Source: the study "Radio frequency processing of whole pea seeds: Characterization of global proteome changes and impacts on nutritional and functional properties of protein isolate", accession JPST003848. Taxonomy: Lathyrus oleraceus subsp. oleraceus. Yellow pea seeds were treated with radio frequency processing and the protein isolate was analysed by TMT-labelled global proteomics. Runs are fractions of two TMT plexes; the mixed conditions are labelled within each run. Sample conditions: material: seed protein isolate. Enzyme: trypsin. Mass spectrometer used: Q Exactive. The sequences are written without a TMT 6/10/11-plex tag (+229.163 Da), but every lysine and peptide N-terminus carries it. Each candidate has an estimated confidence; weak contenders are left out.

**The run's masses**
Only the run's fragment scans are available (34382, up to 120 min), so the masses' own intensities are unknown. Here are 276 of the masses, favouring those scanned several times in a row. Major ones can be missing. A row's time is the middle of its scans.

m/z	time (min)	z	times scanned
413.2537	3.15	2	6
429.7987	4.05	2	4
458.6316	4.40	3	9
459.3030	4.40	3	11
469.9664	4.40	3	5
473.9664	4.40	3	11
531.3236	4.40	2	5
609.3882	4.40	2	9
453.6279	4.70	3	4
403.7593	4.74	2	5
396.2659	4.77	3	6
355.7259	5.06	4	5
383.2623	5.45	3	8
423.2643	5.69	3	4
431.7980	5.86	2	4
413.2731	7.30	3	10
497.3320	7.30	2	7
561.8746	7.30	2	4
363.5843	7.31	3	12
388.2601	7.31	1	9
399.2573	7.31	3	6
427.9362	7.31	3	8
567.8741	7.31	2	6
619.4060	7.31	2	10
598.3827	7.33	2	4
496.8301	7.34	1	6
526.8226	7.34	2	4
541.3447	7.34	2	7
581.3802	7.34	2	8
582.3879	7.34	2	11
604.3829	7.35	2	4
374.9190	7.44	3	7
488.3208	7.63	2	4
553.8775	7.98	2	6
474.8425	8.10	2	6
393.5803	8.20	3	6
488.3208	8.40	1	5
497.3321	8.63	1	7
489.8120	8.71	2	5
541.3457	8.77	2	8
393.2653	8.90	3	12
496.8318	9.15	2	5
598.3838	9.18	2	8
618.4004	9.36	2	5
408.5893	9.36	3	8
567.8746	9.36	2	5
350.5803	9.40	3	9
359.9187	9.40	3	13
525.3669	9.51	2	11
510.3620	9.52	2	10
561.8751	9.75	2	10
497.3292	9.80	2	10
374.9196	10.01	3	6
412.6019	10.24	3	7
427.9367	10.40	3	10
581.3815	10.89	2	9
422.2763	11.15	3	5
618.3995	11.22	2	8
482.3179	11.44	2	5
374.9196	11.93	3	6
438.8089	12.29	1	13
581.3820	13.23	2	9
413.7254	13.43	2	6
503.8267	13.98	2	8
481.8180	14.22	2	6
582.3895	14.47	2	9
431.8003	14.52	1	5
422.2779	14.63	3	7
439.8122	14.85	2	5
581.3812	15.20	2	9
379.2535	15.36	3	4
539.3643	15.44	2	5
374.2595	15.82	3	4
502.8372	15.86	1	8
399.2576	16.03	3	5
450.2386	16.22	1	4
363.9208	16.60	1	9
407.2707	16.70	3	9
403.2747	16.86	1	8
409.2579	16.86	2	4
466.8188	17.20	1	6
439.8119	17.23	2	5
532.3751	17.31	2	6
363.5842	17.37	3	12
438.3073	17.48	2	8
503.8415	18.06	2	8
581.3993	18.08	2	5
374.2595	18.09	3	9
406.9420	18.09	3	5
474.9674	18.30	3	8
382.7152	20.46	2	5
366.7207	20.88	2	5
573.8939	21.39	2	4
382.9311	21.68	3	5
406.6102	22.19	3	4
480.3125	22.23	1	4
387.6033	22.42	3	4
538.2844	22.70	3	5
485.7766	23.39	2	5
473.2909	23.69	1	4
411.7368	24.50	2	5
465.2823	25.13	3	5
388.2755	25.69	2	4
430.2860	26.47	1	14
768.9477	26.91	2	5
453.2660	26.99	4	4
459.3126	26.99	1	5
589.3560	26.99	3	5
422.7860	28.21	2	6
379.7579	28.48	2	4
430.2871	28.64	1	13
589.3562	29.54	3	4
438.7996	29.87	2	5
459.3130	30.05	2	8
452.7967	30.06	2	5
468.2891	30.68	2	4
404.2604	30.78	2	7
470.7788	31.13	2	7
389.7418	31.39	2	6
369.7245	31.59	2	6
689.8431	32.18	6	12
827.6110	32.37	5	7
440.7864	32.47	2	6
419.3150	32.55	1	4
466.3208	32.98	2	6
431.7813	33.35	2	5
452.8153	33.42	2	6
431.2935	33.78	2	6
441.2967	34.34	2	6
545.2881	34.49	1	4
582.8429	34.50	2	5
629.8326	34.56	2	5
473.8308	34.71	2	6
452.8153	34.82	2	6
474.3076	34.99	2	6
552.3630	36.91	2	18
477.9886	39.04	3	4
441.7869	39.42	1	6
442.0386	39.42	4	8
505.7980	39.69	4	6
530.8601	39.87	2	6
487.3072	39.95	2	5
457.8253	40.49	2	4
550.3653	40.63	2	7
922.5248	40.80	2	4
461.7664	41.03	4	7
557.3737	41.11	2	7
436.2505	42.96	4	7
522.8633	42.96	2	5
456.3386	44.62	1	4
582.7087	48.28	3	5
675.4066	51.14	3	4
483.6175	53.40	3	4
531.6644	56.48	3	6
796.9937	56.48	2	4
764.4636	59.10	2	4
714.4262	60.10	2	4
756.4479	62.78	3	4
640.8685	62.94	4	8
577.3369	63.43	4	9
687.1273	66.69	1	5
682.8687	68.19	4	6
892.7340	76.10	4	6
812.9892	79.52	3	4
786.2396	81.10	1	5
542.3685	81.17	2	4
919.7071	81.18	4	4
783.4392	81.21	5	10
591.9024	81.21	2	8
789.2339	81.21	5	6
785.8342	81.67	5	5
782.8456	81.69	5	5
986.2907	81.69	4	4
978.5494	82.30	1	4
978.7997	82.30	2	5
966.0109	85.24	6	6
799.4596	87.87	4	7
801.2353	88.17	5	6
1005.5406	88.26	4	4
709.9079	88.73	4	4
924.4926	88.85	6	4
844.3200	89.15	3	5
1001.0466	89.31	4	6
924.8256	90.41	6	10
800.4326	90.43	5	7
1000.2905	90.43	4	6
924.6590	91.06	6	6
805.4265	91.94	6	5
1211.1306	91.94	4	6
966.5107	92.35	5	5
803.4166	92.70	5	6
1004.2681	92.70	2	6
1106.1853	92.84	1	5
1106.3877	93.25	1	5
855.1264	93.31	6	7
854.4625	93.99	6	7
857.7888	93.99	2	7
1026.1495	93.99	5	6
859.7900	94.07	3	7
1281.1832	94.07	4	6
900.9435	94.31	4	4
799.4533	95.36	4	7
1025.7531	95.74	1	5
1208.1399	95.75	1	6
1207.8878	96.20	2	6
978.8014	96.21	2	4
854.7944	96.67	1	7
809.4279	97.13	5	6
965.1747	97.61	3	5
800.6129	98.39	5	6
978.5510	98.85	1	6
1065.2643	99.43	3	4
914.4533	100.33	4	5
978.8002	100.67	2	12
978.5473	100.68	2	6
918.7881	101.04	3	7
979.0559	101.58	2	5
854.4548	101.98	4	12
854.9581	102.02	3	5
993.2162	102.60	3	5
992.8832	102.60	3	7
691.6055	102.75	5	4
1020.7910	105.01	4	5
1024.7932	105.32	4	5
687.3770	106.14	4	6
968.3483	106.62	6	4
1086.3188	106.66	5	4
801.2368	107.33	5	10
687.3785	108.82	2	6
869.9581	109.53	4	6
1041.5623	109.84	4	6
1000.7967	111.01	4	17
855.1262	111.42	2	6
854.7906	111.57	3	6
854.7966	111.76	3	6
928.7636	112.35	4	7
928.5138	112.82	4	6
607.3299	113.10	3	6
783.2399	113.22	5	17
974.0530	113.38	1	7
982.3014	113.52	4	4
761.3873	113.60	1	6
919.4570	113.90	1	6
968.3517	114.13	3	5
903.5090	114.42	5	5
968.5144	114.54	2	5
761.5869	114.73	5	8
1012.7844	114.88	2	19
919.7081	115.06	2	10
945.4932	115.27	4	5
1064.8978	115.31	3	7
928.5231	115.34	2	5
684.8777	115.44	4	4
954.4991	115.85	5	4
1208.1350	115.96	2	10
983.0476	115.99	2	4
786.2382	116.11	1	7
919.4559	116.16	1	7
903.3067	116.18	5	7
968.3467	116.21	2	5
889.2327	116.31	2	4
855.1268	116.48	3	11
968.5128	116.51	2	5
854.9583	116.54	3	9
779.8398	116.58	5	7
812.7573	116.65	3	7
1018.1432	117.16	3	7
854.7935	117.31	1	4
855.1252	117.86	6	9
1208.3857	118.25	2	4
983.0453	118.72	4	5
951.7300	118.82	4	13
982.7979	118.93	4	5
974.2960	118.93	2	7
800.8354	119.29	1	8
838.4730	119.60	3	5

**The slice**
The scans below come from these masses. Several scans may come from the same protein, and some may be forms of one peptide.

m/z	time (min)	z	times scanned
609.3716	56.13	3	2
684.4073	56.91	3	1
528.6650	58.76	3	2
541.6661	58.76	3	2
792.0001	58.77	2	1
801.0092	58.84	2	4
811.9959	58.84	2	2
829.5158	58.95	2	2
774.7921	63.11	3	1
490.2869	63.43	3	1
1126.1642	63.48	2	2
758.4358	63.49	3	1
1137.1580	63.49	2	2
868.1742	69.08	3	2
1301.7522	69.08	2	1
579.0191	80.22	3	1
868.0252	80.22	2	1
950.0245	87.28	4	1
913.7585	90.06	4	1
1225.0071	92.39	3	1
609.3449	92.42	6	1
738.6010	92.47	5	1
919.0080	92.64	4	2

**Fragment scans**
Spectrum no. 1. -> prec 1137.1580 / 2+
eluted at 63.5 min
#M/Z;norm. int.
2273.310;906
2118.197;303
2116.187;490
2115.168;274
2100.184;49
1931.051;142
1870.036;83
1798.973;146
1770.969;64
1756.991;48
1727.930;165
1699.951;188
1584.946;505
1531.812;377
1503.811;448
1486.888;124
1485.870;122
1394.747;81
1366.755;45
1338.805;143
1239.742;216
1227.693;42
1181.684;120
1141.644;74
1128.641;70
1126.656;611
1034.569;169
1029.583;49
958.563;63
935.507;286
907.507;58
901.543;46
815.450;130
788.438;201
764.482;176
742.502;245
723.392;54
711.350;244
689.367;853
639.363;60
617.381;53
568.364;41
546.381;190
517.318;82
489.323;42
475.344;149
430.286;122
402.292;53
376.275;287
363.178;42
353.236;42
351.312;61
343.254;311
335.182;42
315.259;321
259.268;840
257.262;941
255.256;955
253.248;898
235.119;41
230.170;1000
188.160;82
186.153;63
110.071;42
Hits: none found

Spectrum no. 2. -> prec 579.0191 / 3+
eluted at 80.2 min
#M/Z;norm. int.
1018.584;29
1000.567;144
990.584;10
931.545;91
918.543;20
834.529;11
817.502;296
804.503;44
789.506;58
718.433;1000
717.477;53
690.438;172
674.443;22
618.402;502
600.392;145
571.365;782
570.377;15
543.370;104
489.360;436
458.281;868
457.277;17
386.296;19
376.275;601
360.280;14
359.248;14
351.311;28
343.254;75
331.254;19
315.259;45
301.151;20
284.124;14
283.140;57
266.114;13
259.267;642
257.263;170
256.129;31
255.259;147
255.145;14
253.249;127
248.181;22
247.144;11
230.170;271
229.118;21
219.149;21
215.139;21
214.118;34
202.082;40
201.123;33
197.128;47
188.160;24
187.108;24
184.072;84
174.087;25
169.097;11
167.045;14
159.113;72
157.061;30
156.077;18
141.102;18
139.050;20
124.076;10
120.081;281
Hits:
- LDIFVNSVEIK (confidence 99%)
Protein: Vicilin (P13918)
Ions assigned: 120.081 -> imm F, 159.113 -> internal-SV-CO, 169.097 -> internal-SV-H2O, 174.087 -> internal-NS-CO, 184.072 -> internal-NS-H2O, 187.108 -> internal-SV, 201.123 -> internal-DI-CO, 202.082 -> internal-NS, 214.118 -> internal-VN, 219.149 -> internal-FV-CO, 229.118 -> internal-DI, 230.170 -> whole tag, 247.144 -> internal-FV, 283.140 -> internal-VNS-H2O, 301.151 -> internal-VNS, 315.259 -> a1, 343.254 -> b1, 359.248 -> y1-NH3, 376.275 -> y1, 458.281 -> b2, 489.360 -> y2, 543.370 -> a3, 571.365 -> b3, 600.392 -> y3-H2O, 618.402 -> y3, 690.438 -> a4, 717.477 -> y4, 718.433 -> b4, 789.506 -> a5, 804.503 -> y5, 817.502 -> b5, 918.543 -> y6, 931.545 -> b6, 990.584 -> a7, 1000.567 -> b7-H2O, 1018.584 -> b7

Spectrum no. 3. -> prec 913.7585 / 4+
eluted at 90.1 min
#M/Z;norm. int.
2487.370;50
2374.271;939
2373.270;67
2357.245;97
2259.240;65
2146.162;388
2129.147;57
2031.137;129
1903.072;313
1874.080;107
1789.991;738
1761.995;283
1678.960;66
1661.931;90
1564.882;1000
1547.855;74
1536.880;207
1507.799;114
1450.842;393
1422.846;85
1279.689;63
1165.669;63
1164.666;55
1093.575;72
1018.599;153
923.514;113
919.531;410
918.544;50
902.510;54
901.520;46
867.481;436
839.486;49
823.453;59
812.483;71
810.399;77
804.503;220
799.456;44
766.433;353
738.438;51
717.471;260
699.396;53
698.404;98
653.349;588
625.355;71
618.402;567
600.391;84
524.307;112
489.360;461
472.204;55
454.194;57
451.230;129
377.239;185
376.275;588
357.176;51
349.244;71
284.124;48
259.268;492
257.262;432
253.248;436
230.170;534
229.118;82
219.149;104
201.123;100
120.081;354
Compared with scan 2, this peptide measures about 1916.97 Da heavier. Shared peaks include that scan's y1, y2, y3, y4 and y5.
Hits:
- FFEITPEKNPQLQDLDIFVN(+0.98)SVEIK (confidence 99%)
Protein: Vicilin (P13918)
Ions assigned: 120.081 -> imm F, 201.123 -> internal-DL-CO, 229.118 -> internal-DL, 230.170 -> whole tag, 349.244 -> a1, 357.176 -> internal-LQD, 376.275 -> y1, 377.239 -> b1, 472.204 -> internal-QDLD, 489.360 -> y2, 524.307 -> b2, 600.391 -> y3-H2O, 618.402 -> y3, 625.355 -> a3, 653.349 -> b3, 698.404 -> internal-PEKN, 717.471 -> y4, 738.438 -> a4, 766.433 -> b4, 804.503 -> y5, 839.486 -> a5, 867.481 -> b5, 901.520 -> y6-H2O, 902.510 -> y6-NH3, 919.531 -> y6, 923.514 -> y14-NH3²⁺, 1018.599 -> y7, 1093.575 -> b7, 1165.669 -> y8, 1422.846 -> a8, 1450.842 -> b8, 1536.880 -> a9, 1547.855 -> b9-NH3, 1564.882 -> b9, 1661.931 -> b10, 1761.995 -> a11, 1789.991 -> b11, 1903.072 -> b12, 2031.137 -> b13, 2129.147 -> b14-NH3, 2146.162 -> b14, 2259.240 -> b15, 2357.245 -> b16-NH3, 2374.271 -> b16, 2487.370 -> b17

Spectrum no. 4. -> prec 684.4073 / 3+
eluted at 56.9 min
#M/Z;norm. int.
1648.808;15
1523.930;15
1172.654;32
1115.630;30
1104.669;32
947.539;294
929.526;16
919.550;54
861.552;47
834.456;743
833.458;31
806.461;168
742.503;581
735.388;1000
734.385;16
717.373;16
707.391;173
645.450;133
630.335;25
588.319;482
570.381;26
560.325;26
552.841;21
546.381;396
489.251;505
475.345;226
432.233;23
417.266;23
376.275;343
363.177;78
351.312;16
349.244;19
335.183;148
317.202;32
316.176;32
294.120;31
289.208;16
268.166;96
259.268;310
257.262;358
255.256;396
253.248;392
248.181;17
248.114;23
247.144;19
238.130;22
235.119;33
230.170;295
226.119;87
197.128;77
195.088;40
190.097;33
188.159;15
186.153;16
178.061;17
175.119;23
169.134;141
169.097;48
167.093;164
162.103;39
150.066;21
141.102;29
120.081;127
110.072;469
Hits:
- SGDVFVIPAGHPVAVK (confidence 99%)
Protein: Vicilin (P13918)
Ions assigned: 110.072 -> imm H, 120.081 -> imm F, 141.102 -> internal-PA-CO, 167.093 -> internal-GH-CO, 169.097 -> internal-PA, 169.134 -> internal-PV-CO, 195.088 -> internal-GH, 197.128 -> internal-PV, 226.119 -> internal-PAG, 230.170 -> whole tag, 235.119 -> internal-HP, 247.144 -> internal-VF, 268.166 -> internal-PVA, 289.208 -> a1, 317.202 -> b1, 363.177 -> internal-PAGH, 376.275 -> y1, 475.345 -> y2, 489.251 -> b3, 546.381 -> y3, 552.841 -> y9²⁺, 560.325 -> a4, 588.319 -> b4, 645.450 -> y4, 707.391 -> a5, 717.373 -> b5-H2O, 735.388 -> b5, 742.503 -> y5, 806.461 -> a6, 834.456 -> b6, 919.550 -> y7-NH3, 929.526 -> b7-H2O, 947.539 -> b7, 1104.669 -> y9, 1115.630 -> b9, 1172.654 -> b10

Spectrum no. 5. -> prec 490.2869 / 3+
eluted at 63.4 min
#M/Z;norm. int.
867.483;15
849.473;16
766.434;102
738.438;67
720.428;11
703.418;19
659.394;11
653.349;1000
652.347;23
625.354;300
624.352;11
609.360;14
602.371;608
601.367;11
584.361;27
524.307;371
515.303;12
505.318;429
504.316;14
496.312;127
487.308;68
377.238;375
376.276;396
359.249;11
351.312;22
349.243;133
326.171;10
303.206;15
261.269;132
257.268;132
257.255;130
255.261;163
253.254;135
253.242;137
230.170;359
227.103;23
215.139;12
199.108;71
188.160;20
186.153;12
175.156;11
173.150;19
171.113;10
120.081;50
Hits:
- FFELTPEK (confidence 50%)
- FFEITPEK (confidence 50%)
The I/L forms fit the peaks equally well.
Protein: Vicilin (P13918)
Ions assigned, taking the likeliest candidate: 120.081 -> imm F, 171.113 -> internal-TP-CO, 199.108 -> internal-TP, 215.139 -> internal-LT, 227.103 -> internal-PE, 230.170 -> whole tag, 349.243 -> a1, 359.249 -> y1-NH3, 376.276 -> y1, 377.238 -> b1, 487.308 -> y2-H2O, 496.312 -> a2, 505.318 -> y2, 524.307 -> b2, 584.361 -> y3-H2O, 602.371 -> y3, 625.354 -> a3, 653.349 -> b3, 703.418 -> y4, 738.438 -> a4, 766.434 -> b4, 849.473 -> b5-H2O, 867.483 -> b5

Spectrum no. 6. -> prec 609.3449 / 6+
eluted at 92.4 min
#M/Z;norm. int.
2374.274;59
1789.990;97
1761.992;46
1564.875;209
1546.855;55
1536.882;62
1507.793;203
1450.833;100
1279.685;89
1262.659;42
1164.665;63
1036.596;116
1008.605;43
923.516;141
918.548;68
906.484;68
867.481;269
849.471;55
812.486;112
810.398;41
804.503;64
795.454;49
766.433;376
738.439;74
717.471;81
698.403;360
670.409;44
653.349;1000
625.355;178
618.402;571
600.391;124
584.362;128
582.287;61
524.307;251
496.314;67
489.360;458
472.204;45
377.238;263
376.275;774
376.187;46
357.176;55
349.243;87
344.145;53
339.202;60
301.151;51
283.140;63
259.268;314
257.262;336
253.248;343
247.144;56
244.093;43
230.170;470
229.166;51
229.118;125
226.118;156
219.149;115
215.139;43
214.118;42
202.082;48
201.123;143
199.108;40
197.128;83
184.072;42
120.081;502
Relative to scan 3, the neutral mass is about 0.98 Da lighter. Recurring here: scan 3's b9, b11, b16, y1, y2, y3, y4 and y5. Shifted by that mass: scan 3's y6 to 918.548.
Hits:
- FFEITPEKNPQLQDLDIFVNSVEIK (confidence 99%)
Protein: Vicilin (P13918)
Ions assigned: 120.081 -> imm F, 184.072 -> internal-NS-H2O, 197.128 -> internal-IT-H2O, 199.108 -> internal-TP, 201.123 -> internal-DL-CO, 202.082 -> internal-NS, 214.118 -> internal-VN, 215.139 -> internal-IT, 219.149 -> internal-FV-CO, 226.118 -> internal-PQ, 229.118 -> internal-DL, 230.170 -> whole tag, 244.093 -> internal-QD, 247.144 -> internal-FV, 283.140 -> internal-VNS-H2O, 301.151 -> internal-VNS, 339.202 -> internal-PQL, 344.145 -> internal-DLD, 349.243 -> a1, 357.176 -> internal-LQD, 376.187 -> internal-DIF, 376.275 -> y1, 377.238 -> b1, 472.204 -> internal-QDLD, 489.360 -> y2, 496.314 -> a2, 524.307 -> b2, 582.287 -> internal-PQLQD, 584.362 -> internal-PEK, 600.391 -> y3-H2O, 618.402 -> y3, 625.355 -> a3, 653.349 -> b3, 698.403 -> internal-PEKN, 717.471 -> y4, 738.439 -> a4, 766.433 -> b4, 795.454 -> internal-PEKNP, 804.503 -> y5, 849.471 -> b5-H2O, 867.481 -> b5, 918.548 -> y6, 923.516 -> internal-PEKNPQ, 1450.833 -> b8, 1536.882 -> a9, 1546.855 -> b9-H2O, 1564.875 -> b9, 1761.992 -> a11, 1789.990 -> b11, 2374.274 -> b16

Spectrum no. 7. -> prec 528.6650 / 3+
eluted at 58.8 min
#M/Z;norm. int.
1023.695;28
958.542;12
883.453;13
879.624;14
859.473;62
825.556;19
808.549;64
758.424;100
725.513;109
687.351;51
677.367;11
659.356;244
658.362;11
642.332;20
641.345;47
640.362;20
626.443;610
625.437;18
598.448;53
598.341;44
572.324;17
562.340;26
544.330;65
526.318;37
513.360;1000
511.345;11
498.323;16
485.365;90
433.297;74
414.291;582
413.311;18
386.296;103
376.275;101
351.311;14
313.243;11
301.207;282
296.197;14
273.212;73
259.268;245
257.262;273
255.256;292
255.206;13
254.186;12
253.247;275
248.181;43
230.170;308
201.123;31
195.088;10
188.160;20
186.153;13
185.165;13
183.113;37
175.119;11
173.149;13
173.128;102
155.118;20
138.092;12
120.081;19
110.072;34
Hits:
- AIVIVTVN(-17.03)EGK (confidence 75%)
Protein: Vicilin (P13918), if the peptide is right
Ions assigned: 173.128 -> internal-VT-CO, 183.113 -> internal-VT-H2O, 201.123 -> internal-VT, 230.170 -> whole tag, 273.212 -> a1, 301.207 -> b1, 376.275 -> y1, 386.296 -> a2, 414.291 -> b2, 433.297 -> y2, 485.365 -> a3, 513.360 -> b3, 544.330 -> y3-H2O, 562.340 -> y3, 598.448 -> a4, 626.443 -> b4, 641.345 -> y4-H2O, 642.332 -> y4-NH3, 659.356 -> y4, 725.513 -> b5, 758.424 -> y5, 808.549 -> b6-H2O, 859.473 -> y6, 958.542 -> y7

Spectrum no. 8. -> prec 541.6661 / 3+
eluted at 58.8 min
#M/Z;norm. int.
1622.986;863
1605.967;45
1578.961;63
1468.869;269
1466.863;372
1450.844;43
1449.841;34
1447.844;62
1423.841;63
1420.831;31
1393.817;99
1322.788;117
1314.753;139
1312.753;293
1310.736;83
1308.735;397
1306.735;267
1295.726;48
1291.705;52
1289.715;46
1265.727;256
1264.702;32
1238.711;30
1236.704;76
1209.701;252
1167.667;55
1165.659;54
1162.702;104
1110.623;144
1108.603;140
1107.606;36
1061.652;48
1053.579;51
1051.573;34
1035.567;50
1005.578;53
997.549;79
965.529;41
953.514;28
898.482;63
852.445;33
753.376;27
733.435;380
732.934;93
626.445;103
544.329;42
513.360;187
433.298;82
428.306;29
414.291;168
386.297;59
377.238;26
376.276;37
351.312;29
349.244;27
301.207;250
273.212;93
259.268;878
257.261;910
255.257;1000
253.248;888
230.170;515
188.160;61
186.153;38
Hits:
- AIVIVTVNEGK and a sodium ion in place of a proton (+21.982 Da), position not fixed by the fragments (confidence 40%)
Protein: Vicilin (P13918), if the peptide is right
Ions assigned: 230.170 -> whole tag, 273.212 -> a1, 301.207 -> b1, 376.276 -> y1, 386.297 -> a2, 414.291 -> b2, 433.298 -> y2, 513.360 -> b3, 626.445 -> b4, 898.482 -> y6, 997.549 -> y7, 1209.701 -> y9, 1322.788 -> y10, 1622.986 -> prec

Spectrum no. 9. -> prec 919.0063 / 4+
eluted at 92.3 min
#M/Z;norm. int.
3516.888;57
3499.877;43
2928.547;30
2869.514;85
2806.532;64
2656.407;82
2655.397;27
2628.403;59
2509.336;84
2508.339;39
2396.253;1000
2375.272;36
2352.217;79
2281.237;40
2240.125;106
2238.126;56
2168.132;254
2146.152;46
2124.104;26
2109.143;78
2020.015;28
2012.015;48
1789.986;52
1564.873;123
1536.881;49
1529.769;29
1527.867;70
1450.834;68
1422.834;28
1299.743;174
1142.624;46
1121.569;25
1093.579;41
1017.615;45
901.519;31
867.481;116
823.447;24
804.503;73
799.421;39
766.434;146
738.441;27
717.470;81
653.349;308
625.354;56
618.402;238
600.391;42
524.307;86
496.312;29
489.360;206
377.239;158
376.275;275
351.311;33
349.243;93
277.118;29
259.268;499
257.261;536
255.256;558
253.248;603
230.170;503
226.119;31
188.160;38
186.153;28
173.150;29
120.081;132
Compared with scan 6, this peptide measures about 21.97 Da heavier. Recurring here: scan 6's b8, b9, b11, y1, y2, y3, y4 and y5. Moved by the same mass: that scan's b16 to 2396.253.
Hits:
- FFEITPEKNPQLQDLDIFVNSVEIK with a sodium ion in place of a proton (+21.982 Da); the site is not settled (confidence 90%)
Protein: Vicilin (P13918)
Ions assigned: 120.081 -> imm F, 226.119 -> internal-PQ, 230.170 -> whole tag, 277.118 -> internal-FE, 349.243 -> a1, 376.275 -> y1, 377.239 -> b1, 489.360 -> y2, 496.312 -> a2, 524.307 -> b2, 600.391 -> y3-H2O, 618.402 -> y3, 625.354 -> a3, 653.349 -> b3, 717.470 -> y4, 738.441 -> a4, 766.434 -> b4, 804.503 -> y5, 867.481 -> b5, 901.519 -> y6-NH3, 1017.615 -> y7, 1093.579 -> b7, 1422.834 -> a8, 1450.834 -> b8, 1536.881 -> a9, 1564.873 -> b9, 1789.986 -> b11, 2109.143 -> y16, 2168.132 -> b14, 2281.237 -> b15, 2396.253 -> b16, 2509.336 -> b17, 2628.403 -> a18, 2656.407 -> b18, 2806.532 -> y20, 2869.514 -> b20

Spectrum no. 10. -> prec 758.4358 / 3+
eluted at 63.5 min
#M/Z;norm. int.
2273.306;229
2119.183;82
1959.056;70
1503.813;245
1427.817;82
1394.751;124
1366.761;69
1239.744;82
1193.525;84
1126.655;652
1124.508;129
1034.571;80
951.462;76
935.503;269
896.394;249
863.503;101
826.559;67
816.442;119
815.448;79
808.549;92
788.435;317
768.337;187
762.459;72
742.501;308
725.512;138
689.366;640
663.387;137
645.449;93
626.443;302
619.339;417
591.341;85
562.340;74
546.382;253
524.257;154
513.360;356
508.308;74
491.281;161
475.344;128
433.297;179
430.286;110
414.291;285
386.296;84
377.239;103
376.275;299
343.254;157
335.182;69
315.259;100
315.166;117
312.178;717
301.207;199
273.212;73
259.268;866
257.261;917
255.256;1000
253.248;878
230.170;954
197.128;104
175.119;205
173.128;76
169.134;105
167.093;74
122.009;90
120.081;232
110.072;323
Hits: unidentified

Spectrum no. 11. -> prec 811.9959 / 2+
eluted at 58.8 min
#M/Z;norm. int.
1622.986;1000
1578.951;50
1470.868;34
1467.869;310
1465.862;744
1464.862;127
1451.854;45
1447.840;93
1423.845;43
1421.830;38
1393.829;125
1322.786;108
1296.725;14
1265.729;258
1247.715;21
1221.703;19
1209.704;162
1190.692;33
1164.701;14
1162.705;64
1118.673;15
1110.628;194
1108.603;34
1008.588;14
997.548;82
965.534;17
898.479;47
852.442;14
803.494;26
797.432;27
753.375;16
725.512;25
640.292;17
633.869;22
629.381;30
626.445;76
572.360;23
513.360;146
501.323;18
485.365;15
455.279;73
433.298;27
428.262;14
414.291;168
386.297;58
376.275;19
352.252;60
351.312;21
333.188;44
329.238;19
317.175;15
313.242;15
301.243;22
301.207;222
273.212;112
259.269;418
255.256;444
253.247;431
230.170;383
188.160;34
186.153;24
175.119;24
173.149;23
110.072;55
Hits:
- AIVIVTVNEGK and a sodium ion in place of a proton (+21.982 Da), position not fixed by the fragments (confidence 90%)
Protein: Vicilin (P13918)
Ions assigned: 230.170 -> whole tag, 273.212 -> a1, 301.207 -> b1, 376.275 -> y1, 386.297 -> a2, 414.291 -> b2, 433.298 -> y2, 485.365 -> a3, 513.360 -> b3, 626.445 -> b4, 725.512 -> b5, 797.432 -> y5, 898.479 -> y6, 997.548 -> y7, 1110.628 -> y8, 1162.705 -> a9, 1190.692 -> b9, 1209.704 -> y9, 1247.715 -> b10, 1322.786 -> y10, 1622.986 -> prec

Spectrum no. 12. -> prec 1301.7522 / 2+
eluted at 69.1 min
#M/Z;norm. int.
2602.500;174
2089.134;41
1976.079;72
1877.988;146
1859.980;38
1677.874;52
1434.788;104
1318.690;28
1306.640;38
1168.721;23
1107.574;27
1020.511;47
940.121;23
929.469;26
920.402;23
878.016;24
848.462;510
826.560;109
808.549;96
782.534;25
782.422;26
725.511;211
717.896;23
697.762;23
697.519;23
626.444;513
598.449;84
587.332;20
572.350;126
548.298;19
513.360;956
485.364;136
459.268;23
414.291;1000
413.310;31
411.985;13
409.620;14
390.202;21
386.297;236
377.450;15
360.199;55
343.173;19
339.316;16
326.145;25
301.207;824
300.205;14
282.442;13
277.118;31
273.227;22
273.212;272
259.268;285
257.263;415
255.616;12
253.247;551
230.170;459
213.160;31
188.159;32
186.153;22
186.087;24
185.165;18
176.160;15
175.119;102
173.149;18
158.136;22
Against scan 11, this peptide measures about 979.51 Da heavier. The peaks in common include that scan's b1, b2, b3, b4 and b5. Shifted by that mass: scan 11's y6 to 1877.988 (y15 here).
Hits:
- AIVIVTVNEGKGDFELVGQR (confidence 99%)
Protein: Vicilin (P13918)
Ions assigned: 175.119 -> y1, 185.165 -> internal-IV-CO, 186.087 -> internal-GQ, 213.160 -> internal-IV, 230.170 -> whole tag, 273.212 -> a1, 277.118 -> internal-FE, 301.207 -> b1, 343.173 -> y3-NH3, 360.199 -> y3, 386.297 -> a2, 390.202 -> internal-FEL, 414.291 -> b2, 459.268 -> y4, 485.364 -> a3, 513.360 -> b3, 572.350 -> y5, 587.332 -> internal-GKGD, 598.449 -> a4, 626.444 -> b4, 697.519 -> a5, 717.896 -> y11²⁺, 725.511 -> b5, 782.422 -> y12²⁺, 808.549 -> b6-H2O, 826.560 -> b6, 848.462 -> y7, 878.016 -> b13²⁺, 1020.511 -> y9, 1168.721 -> b9, 1434.788 -> y11, 1677.874 -> y13, 1859.980 -> y15-H2O, 1877.988 -> y15, 2602.500 -> prec

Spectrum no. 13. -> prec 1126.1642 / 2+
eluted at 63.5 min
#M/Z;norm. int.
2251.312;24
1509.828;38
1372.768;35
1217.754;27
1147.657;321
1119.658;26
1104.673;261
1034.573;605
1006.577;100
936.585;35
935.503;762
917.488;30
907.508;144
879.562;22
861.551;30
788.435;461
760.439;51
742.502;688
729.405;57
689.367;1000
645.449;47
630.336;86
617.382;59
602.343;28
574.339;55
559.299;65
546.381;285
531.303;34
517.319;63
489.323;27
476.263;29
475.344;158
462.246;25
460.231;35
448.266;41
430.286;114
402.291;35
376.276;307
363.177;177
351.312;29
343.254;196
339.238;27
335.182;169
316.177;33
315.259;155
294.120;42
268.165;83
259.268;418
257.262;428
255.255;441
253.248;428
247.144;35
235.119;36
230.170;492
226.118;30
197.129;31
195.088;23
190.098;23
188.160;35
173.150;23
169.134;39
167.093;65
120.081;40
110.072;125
Relative to scan 4, the neutral mass is about 200.11 Da heavier. The peaks in common include scan 4's y1, y2, y3, y4, y5 and y9. Moved by the same mass: that scan's b1 to 517.319 (b3 here), b3 to 689.367 (b5 here), b4 to 788.435 (b6 here), b5 to 935.503 (b7 here), b6 to 1034.573 (b8 here).
Hits:
- LSSGDVFVIPAGHPVAVK (confidence 99%)
Protein: Vicilin (P13918)
Ions assigned: 110.072 -> imm H, 120.081 -> imm F, 167.093 -> internal-GH-CO, 169.134 -> internal-PV-CO, 195.088 -> internal-GH, 197.129 -> internal-PV, 226.118 -> internal-PAG, 230.170 -> whole tag, 235.119 -> internal-HP, 247.144 -> internal-VF, 268.165 -> internal-PVA, 315.259 -> a1, 343.254 -> b1, 363.177 -> internal-PAGH, 376.276 -> y1, 402.291 -> a2, 430.286 -> b2, 460.231 -> internal-PAGHP, 475.344 -> y2, 489.323 -> a3, 517.319 -> b3, 546.381 -> y3, 559.299 -> internal-PAGHPV, 574.339 -> b4, 645.449 -> y4, 689.367 -> b5, 742.502 -> y5, 760.439 -> a6, 788.435 -> b6, 879.562 -> y6, 907.508 -> a7, 917.488 -> b7-H2O, 935.503 -> b7, 936.585 -> y7, 1006.577 -> a8, 1034.573 -> b8, 1104.673 -> y9, 1119.658 -> a9, 1147.657 -> b9, 1217.754 -> y10, 1372.768 -> b12, 1509.828 -> b13, 2251.312 -> prec

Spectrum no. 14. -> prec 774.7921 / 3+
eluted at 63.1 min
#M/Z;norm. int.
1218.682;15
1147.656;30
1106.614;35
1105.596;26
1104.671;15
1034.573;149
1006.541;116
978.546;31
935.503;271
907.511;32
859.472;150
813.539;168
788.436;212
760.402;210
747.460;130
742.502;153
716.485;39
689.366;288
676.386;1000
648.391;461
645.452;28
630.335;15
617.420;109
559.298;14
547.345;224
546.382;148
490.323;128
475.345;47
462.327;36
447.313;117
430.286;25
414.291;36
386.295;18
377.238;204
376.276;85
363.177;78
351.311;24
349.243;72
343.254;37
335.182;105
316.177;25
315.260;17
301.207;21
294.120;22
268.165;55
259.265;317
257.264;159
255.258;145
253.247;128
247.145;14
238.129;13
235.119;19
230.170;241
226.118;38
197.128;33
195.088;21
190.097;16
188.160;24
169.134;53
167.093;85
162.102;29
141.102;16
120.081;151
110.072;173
Relative to scan 13, this peptide measures about 71.04 Da heavier. Recurring here: scan 13's b1, b2, b5, b6, b7, b8 and b9. Shifted by that mass: that scan's y1 to 447.313 (y2 here), y2 to 546.382 (y3 here), y3 to 617.420 (y4 here), y4 to 716.485 (y5 here), y5 to 813.539 (y6 here).
Hits:
- LSSGDVFVIPAGHPVAVKA (confidence 98%)
Protein: Vicilin (P13918)
Ions assigned: 110.072 -> imm H, 120.081 -> imm F, 226.118 -> internal-PAG, 230.170 -> whole tag, 268.165 -> internal-PVA, 315.260 -> a1, 343.254 -> b1, 363.177 -> internal-PAGH, 430.286 -> b2, 447.313 -> y2, 546.382 -> y3, 559.298 -> internal-PAGHPV, 617.420 -> y4, 689.366 -> b5, 716.485 -> y5, 788.436 -> b6, 813.539 -> y6, 907.511 -> a7, 935.503 -> b7, 1034.573 -> b8, 1147.656 -> b9

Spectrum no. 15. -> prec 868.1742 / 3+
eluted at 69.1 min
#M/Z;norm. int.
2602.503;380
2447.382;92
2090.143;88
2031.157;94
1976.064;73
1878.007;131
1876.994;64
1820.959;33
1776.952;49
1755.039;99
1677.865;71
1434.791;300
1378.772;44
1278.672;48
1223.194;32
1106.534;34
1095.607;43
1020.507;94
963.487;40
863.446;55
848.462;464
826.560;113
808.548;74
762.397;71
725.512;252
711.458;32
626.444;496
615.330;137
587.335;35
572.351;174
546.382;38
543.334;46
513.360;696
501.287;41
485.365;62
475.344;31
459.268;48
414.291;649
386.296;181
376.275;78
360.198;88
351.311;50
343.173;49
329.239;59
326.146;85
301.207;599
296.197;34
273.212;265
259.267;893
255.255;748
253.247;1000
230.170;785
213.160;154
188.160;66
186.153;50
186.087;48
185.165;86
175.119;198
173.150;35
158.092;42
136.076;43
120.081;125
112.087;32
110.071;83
The same neutral mass as scan 12, in a different charge state and at about the same time. Shared peaks include that scan's y3, y4, y5, y7, y9, y11, y13 and y15.
Hits:
- AIVIVTVNEGKGDFELVGQR (confidence 99%)
Protein: Vicilin (P13918)
Ions assigned: 112.087 -> imm R-NH3, 120.081 -> imm F, 158.092 -> y1-NH3, 175.119 -> y1, 185.165 -> internal-IV-CO, 186.087 -> internal-GQ, 213.160 -> internal-IV, 230.170 -> whole tag, 273.212 -> a1, 301.207 -> b1, 343.173 -> y3-NH3, 360.198 -> y3, 386.296 -> a2, 414.291 -> b2, 459.268 -> y4, 485.365 -> a3, 513.360 -> b3, 572.351 -> y5, 587.335 -> internal-GKGD, 626.444 -> b4, 725.512 -> b5, 808.548 -> b6-H2O, 826.560 -> b6, 848.462 -> y7, 963.487 -> y8, 1020.507 -> y9, 1434.791 -> y11, 1677.865 -> y13, 1755.039 -> b13, 1776.952 -> y14, 1878.007 -> y15, 2031.157 -> b15, 2090.143 -> y17, 2602.503 -> prec

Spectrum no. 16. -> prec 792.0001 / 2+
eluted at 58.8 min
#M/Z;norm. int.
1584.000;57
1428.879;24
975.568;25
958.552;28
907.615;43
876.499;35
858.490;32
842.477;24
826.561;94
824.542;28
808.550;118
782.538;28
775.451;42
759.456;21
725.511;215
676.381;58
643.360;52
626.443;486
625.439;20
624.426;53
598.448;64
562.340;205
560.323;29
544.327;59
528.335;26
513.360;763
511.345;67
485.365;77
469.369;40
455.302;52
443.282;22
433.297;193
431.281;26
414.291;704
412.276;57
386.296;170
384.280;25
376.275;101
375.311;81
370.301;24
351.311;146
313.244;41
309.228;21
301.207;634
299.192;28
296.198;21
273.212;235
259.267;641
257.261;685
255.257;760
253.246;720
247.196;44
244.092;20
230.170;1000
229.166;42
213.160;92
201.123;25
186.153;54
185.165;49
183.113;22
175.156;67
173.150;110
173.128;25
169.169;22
Relative to scan 11, the neutral mass is about 39.99 Da lighter. The peaks in common include that scan's b1, b2, b3, b4, b5, y1 and y2. Moved by the same mass: that scan's y6 to 858.490.
Hits:
- AIVIVT(-18.01)VNEGK (confidence 90%)
Protein: Vicilin (P13918)
Ions assigned: 183.113 -> internal-VT(-18.01), 185.165 -> internal-IV-CO, 213.160 -> internal-IV, 230.170 -> whole tag, 244.092 -> internal-NE, 273.212 -> a1, 296.198 -> internal-IVT(-18.01), 301.207 -> b1, 376.275 -> y1, 386.296 -> a2, 414.291 -> b2, 433.297 -> y2, 485.365 -> a3, 513.360 -> b3, 544.327 -> y3-H2O, 562.340 -> y3, 598.448 -> a4, 626.443 -> b4, 676.381 -> y4, 725.511 -> b5, 775.451 -> y5, 808.550 -> b6, 858.490 -> y6, 907.615 -> b7

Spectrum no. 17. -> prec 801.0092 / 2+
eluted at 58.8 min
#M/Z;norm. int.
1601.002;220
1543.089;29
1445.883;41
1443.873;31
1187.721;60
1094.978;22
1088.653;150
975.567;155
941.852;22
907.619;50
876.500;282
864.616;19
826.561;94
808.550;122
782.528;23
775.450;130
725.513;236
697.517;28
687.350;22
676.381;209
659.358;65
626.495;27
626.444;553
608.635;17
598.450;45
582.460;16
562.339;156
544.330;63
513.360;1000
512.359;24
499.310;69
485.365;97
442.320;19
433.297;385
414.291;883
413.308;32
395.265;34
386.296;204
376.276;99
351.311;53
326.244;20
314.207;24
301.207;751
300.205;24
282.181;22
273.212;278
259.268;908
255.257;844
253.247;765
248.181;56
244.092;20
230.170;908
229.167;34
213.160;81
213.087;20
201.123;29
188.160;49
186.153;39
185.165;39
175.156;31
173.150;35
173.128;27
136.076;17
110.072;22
Relative to scan 16, this peptide measures about 18.02 Da heavier. Recurring here: that scan's b3, b4, b5, y1, y2, y3, y4 and y5. Moved by the same mass: scan 16's b6 to 826.561, y6 to 876.500.
Hits:
- AIVIVTVNEGK (confidence 99%)
Protein: Vicilin (P13918)
Ions assigned: 173.128 -> internal-VT-CO, 185.165 -> internal-IV-CO, 201.123 -> internal-VT, 213.160 -> internal-IV, 230.170 -> whole tag, 244.092 -> internal-NE, 273.212 -> a1, 301.207 -> b1, 314.207 -> internal-IVT, 326.244 -> internal-IVI, 376.276 -> y1, 386.296 -> a2, 414.291 -> b2, 433.297 -> y2, 485.365 -> a3, 513.360 -> b3, 544.330 -> y3-H2O, 562.339 -> y3, 598.450 -> a4, 626.444 -> b4, 659.358 -> y4-NH3, 676.381 -> y4, 697.517 -> a5, 725.513 -> b5, 775.450 -> y5, 808.550 -> b6-H2O, 826.561 -> b6, 876.500 -> y6, 907.619 -> b7-H2O, 975.567 -> y7, 1088.653 -> y8, 1187.721 -> y9, 1601.002 -> prec

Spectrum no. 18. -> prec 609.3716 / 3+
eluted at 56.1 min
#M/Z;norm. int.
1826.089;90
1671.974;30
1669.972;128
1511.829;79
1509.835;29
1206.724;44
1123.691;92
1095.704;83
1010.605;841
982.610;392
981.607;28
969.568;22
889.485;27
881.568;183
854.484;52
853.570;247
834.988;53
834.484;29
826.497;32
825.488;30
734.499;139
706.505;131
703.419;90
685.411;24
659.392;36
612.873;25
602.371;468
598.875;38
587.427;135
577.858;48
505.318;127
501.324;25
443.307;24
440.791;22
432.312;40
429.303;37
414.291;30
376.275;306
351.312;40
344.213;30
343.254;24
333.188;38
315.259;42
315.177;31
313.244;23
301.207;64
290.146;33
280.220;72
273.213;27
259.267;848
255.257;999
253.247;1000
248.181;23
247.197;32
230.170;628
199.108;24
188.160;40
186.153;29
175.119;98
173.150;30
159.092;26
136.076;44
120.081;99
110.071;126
Hits:
- KFFEITPEK (confidence 50%)
- KFFELTPEK (confidence 50%)
The I/L forms fit the peaks equally well.
Protein: Vicilin (P13918)
Ions assigned, taking the likeliest candidate: 120.081 -> imm F, 230.170 -> whole tag, 376.275 -> y1, 505.318 -> y2, 587.427 -> b1, 602.371 -> y3, 612.873 -> b6²⁺, 685.411 -> y4-H2O, 703.419 -> y4, 706.505 -> a2, 734.499 -> b2, 853.570 -> a3, 881.568 -> b3, 982.610 -> a4, 1010.605 -> b4, 1123.691 -> b5, 1206.724 -> b6-H2O

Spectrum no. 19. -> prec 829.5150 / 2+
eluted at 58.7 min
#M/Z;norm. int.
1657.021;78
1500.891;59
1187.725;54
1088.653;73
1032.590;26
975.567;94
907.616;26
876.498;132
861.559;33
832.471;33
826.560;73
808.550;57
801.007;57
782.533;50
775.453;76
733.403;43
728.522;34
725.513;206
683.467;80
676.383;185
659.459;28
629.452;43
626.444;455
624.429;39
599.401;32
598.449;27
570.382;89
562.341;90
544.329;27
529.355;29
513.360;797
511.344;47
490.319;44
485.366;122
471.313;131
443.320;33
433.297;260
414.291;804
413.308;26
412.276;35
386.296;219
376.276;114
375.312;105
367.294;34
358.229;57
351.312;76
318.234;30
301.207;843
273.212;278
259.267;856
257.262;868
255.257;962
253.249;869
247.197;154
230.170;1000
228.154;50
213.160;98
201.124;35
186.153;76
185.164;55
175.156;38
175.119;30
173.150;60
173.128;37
Relative to scan 17, this peptide measures about 57.01 Da heavier. Shared peaks include scan 17's b1, b2, b3, b4, b5 and b6. Moved by the same mass: scan 17's y1 to 433.297 (y2 here), y2 to 490.319 (y3 here), y4 to 733.403 (y5 here), y5 to 832.471 (y6 here), y7 to 1032.590 (y8 here).
Hits:
- AIVIVTVNEGKG (confidence 99%)
Protein: Vicilin (P13918)
Ions assigned: 230.170 -> whole tag, 273.212 -> a1, 301.207 -> b1, 386.296 -> a2, 414.291 -> b2, 433.297 -> y2, 485.366 -> a3, 490.319 -> y3, 513.360 -> b3, 544.329 -> internal-EGK, 598.449 -> a4, 626.444 -> b4, 725.513 -> b5, 733.403 -> y5, 808.550 -> b6-H2O, 826.560 -> b6, 832.471 -> y6, 907.616 -> b7-H2O, 1032.590 -> y8

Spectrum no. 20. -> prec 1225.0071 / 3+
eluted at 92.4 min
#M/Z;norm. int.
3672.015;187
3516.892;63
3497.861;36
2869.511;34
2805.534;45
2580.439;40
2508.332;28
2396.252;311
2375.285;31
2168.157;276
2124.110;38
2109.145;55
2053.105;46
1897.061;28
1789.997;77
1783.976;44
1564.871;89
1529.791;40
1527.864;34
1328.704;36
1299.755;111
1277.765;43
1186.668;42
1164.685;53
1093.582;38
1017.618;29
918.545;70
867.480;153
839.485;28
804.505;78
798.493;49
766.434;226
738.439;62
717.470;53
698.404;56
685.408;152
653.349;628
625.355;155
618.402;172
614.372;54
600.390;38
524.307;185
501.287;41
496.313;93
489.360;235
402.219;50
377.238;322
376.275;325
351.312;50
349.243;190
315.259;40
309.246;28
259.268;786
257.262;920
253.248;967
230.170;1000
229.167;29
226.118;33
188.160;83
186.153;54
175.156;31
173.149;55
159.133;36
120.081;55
Same neutral mass as scan 9, at another charge and at about the same time. A modification may sit on another residue here, which would move the fragments between the two sites. Recurring here: scan 9's b20, y1, y2, y3, y4, y5, y7 and y16.
Hits:
- FFEITPEKNPQLQDLDIFVNSVEIK and a sodium ion in place of a proton (+21.982 Da), position not fixed by the fragments (confidence 90%)
Protein: Vicilin (P13918)
Ions assigned: 120.081 -> imm F, 226.118 -> internal-PQ, 230.170 -> whole tag, 349.243 -> a1, 376.275 -> y1, 377.238 -> b1, 489.360 -> y2, 496.313 -> a2, 524.307 -> b2, 600.390 -> y3-H2O, 618.402 -> y3, 625.355 -> a3, 653.349 -> b3, 685.408 -> internal-TPEK, 698.404 -> internal-PEKN, 717.470 -> y4, 738.439 -> a4, 766.434 -> b4, 804.505 -> y5, 839.485 -> a5, 867.480 -> b5, 918.545 -> y6, 1017.618 -> y7, 1093.582 -> b7, 1164.685 -> y8, 1277.765 -> y9, 1328.704 -> b18²⁺, 1527.864 -> y11, 1564.871 -> b9, 1789.997 -> b11, 2109.145 -> y16, 2396.252 -> b16, 2580.439 -> y18, 2869.511 -> b20

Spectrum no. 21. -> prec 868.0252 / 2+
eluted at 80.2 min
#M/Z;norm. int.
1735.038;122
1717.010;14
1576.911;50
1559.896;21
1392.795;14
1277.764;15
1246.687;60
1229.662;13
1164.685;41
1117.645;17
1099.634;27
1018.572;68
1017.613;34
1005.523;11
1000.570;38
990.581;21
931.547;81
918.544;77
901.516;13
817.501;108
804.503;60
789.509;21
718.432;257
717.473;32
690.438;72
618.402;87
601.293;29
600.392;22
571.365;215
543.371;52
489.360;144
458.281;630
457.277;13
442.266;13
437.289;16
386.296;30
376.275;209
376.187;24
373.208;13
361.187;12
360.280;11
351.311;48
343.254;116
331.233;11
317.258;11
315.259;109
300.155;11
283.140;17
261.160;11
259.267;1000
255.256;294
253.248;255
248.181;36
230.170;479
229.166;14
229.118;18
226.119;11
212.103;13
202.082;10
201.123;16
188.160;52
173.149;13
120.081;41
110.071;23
The same neutral mass as scan 2, at another charge and at about the same time. The peaks in common include that scan's b6, b7, y1, y2, y3, y4, y5 and y6.
Hits:
- LDIFVNSVEIK (confidence 99%)
Protein: Vicilin (P13918)
Ions assigned: 120.081 -> imm F, 201.123 -> internal-DI-CO, 202.082 -> internal-NS, 229.118 -> internal-DI, 230.170 -> whole tag, 261.160 -> internal-IF, 315.259 -> a1, 343.254 -> b1, 361.187 -> internal-FVN, 376.187 -> internal-DIF, 376.275 -> y1, 458.281 -> b2, 489.360 -> y2, 543.371 -> a3, 571.365 -> b3, 600.392 -> y3-H2O, 618.402 -> y3, 690.438 -> a4, 717.473 -> y4, 718.432 -> b4, 789.509 -> a5, 804.503 -> y5, 817.501 -> b5, 901.516 -> y6-NH3, 918.544 -> y6, 931.547 -> b6, 990.581 -> a7, 1000.570 -> b7-H2O, 1017.613 -> y7, 1018.572 -> b7, 1099.634 -> b8-H2O, 1117.645 -> b8, 1164.685 -> y8, 1229.662 -> b9-NH3, 1246.687 -> b9, 1277.764 -> y9, 1392.795 -> y10, 1735.038 -> prec

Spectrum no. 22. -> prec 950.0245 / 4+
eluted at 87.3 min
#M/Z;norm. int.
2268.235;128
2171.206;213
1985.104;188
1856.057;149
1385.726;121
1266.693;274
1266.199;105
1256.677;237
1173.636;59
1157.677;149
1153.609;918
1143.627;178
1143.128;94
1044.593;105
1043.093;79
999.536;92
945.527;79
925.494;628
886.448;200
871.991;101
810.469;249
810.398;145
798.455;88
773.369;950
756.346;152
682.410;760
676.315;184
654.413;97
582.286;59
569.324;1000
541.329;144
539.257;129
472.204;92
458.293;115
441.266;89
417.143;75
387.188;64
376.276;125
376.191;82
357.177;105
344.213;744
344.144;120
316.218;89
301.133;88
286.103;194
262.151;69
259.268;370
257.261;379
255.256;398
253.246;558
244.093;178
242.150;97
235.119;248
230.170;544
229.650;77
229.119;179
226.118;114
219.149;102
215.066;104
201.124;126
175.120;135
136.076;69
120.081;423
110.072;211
Hits:
- NPQLQDLDIFVNSVEIKEGSLLLPHYNSR (confidence 50%)
- NPQLQDLDIFVNSVEIKEGSILLPHYNSR (confidence 50%)
The I/L forms fit the peaks equally well.
Protein: Vicilin (P13918)
Ions assigned, taking the likeliest candidate: 110.072 -> imm H, 120.081 -> imm F, 136.076 -> imm Y, 175.120 -> y1, 201.124 -> internal-SL, 226.118 -> internal-PQ, 229.119 -> internal-DL, 230.170 -> whole tag, 235.119 -> internal-PH, 242.150 -> internal-QL, 244.093 -> internal-QD, 262.151 -> y2, 316.218 -> a1, 344.144 -> internal-DLD, 344.213 -> b1, 357.177 -> internal-LQD, 376.191 -> y3, 387.188 -> y6²⁺, 441.266 -> b2, 472.204 -> internal-QDLD, 539.257 -> y4, 541.329 -> a3, 569.324 -> b3, 582.286 -> internal-PQLQD, 654.413 -> a4, 676.315 -> y5, 682.410 -> b4, 756.346 -> y6-NH3, 773.369 -> y6, 810.469 -> b5, 871.991 -> y13²⁺, 886.448 -> y7, 925.494 -> b6, 945.527 -> prec-H2O⁴⁺, 999.536 -> y8, 1143.128 -> y18²⁺, 1143.627 -> y18²⁺ isotope, 1153.609 -> b8, 1256.677 -> y11, 1266.199 -> y20²⁺, 1266.693 -> b9, 1385.726 -> y12, 1856.057 -> y14, 1985.104 -> y15, 2171.206 -> y17, 2268.235 -> y18-NH3

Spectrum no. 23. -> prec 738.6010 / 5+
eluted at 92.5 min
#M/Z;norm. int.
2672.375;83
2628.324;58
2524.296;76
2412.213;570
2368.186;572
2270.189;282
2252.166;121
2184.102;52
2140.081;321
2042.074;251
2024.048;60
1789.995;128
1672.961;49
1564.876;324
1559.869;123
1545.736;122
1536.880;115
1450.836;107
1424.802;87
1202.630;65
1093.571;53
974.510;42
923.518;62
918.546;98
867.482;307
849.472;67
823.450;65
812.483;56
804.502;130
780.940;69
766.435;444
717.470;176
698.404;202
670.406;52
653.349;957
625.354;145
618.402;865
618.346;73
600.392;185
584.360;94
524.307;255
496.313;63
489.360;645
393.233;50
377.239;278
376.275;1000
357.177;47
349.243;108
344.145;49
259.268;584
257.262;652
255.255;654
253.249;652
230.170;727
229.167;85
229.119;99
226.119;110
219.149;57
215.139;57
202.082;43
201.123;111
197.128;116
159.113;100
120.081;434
Against scan 6, the neutral mass is about 37.94 Da heavier. Shared peaks include that scan's b9, b11, y1, y2, y3, y4, y5 and y6. Moved by the same mass: scan 6's b16 to 2412.213.
Hits:
- FFEITPEKNPQLQDLDIFVNSVEIK with a calcium ion in place of two protons (+37.947 Da) (unlocalised) (confidence 90%)
Protein: Vicilin (P13918)
Ions assigned: 120.081 -> imm F, 197.128 -> internal-IT-H2O, 201.123 -> internal-LD-CO, 202.082 -> internal-NS, 215.139 -> internal-IT, 226.119 -> internal-PQ, 229.119 -> internal-LD, 230.170 -> whole tag, 349.243 -> a1, 376.275 -> y1, 377.239 -> b1, 489.360 -> y2, 496.313 -> a2, 524.307 -> b2, 584.360 -> internal-PEK, 600.392 -> y3-H2O, 618.402 -> y3, 625.354 -> a3, 653.349 -> b3, 698.404 -> internal-PEKN, 717.470 -> y4, 766.435 -> b4, 804.502 -> y5, 849.472 -> b5-H2O, 867.482 -> b5, 918.546 -> y6, 923.518 -> internal-PEKNPQ, 1093.571 -> b7, 1450.836 -> b8, 1536.880 -> a9, 1564.876 -> b9, 1789.995 -> b11, 2184.102 -> b14, 2412.213 -> b16, 2672.375 -> b18

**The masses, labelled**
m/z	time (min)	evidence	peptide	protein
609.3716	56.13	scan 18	KFFEITPEK (I or L uncertain)	Vicilin (P13918)
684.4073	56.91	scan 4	SGDVFVIPAGHPVAVK	Vicilin (P13918)
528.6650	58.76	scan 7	AIVIVTVN(-17.03)EGK (uncertain)	Vicilin (P13918), if the peptide is right
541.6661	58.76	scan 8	AIVIVTVNEGK with a sodium ion in place of a proton (+21.982 Da) (unlocalised) (only a guess)	Vicilin (P13918), if the peptide is right
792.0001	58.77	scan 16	AIVIVT(-18.01)VNEGK	Vicilin (P13918)
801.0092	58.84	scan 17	AIVIVTVNEGK	Vicilin (P13918)
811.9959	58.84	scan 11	AIVIVTVNEGK with a sodium ion in place of a proton (+21.982 Da); the site is not settled	Vicilin (P13918)
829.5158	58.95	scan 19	AIVIVTVNEGKG	Vicilin (P13918)
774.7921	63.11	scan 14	LSSGDVFVIPAGHPVAVKA	Vicilin (P13918)
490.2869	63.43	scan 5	FFELTPEK (I or L uncertain)	Vicilin (P13918)
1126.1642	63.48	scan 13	LSSGDVFVIPAGHPVAVK	Vicilin (P13918)
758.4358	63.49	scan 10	unknown	-
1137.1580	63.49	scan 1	unknown	-
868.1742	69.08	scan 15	AIVIVTVNEGKGDFELVGQR	Vicilin (P13918)
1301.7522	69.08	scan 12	AIVIVTVNEGKGDFELVGQR	Vicilin (P13918)
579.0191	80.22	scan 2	LDIFVNSVEIK	Vicilin (P13918)
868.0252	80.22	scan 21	LDIFVNSVEIK	Vicilin (P13918)
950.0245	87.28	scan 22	NPQLQDLDIFVNSVEIKEGSLLLPHYNSR (I or L uncertain)	Vicilin (P13918)
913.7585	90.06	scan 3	FFEITPEKNPQLQDLDIFVN(+0.98)SVEIK	Vicilin (P13918)
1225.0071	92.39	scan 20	FFEITPEKNPQLQDLDIFVNSVEIK with a sodium ion in place of a proton (+21.982 Da); the site is not settled	Vicilin (P13918)
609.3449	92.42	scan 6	FFEITPEKNPQLQDLDIFVNSVEIK	Vicilin (P13918)
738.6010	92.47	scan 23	FFEITPEKNPQLQDLDIFVNSVEIK, carrying a calcium ion in place of two protons (+37.947 Da) at an undetermined site	Vicilin (P13918)
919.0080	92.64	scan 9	FFEITPEKNPQLQDLDIFVNSVEIK with a sodium ion in place of a proton (+21.982 Da); the site is not settled	Vicilin (P13918)

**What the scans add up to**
- Scans 2, 3, 4, 5, 6, 9, 11, 12, 13, 14, 15, 16, 17, 18, 19, 20, 21, 22 and 23: 11 peptides of Vicilin (P13918). These scans cover residues 269-326 and 359-377 of its 459 residues. Scans 7 and 8 may belong here too.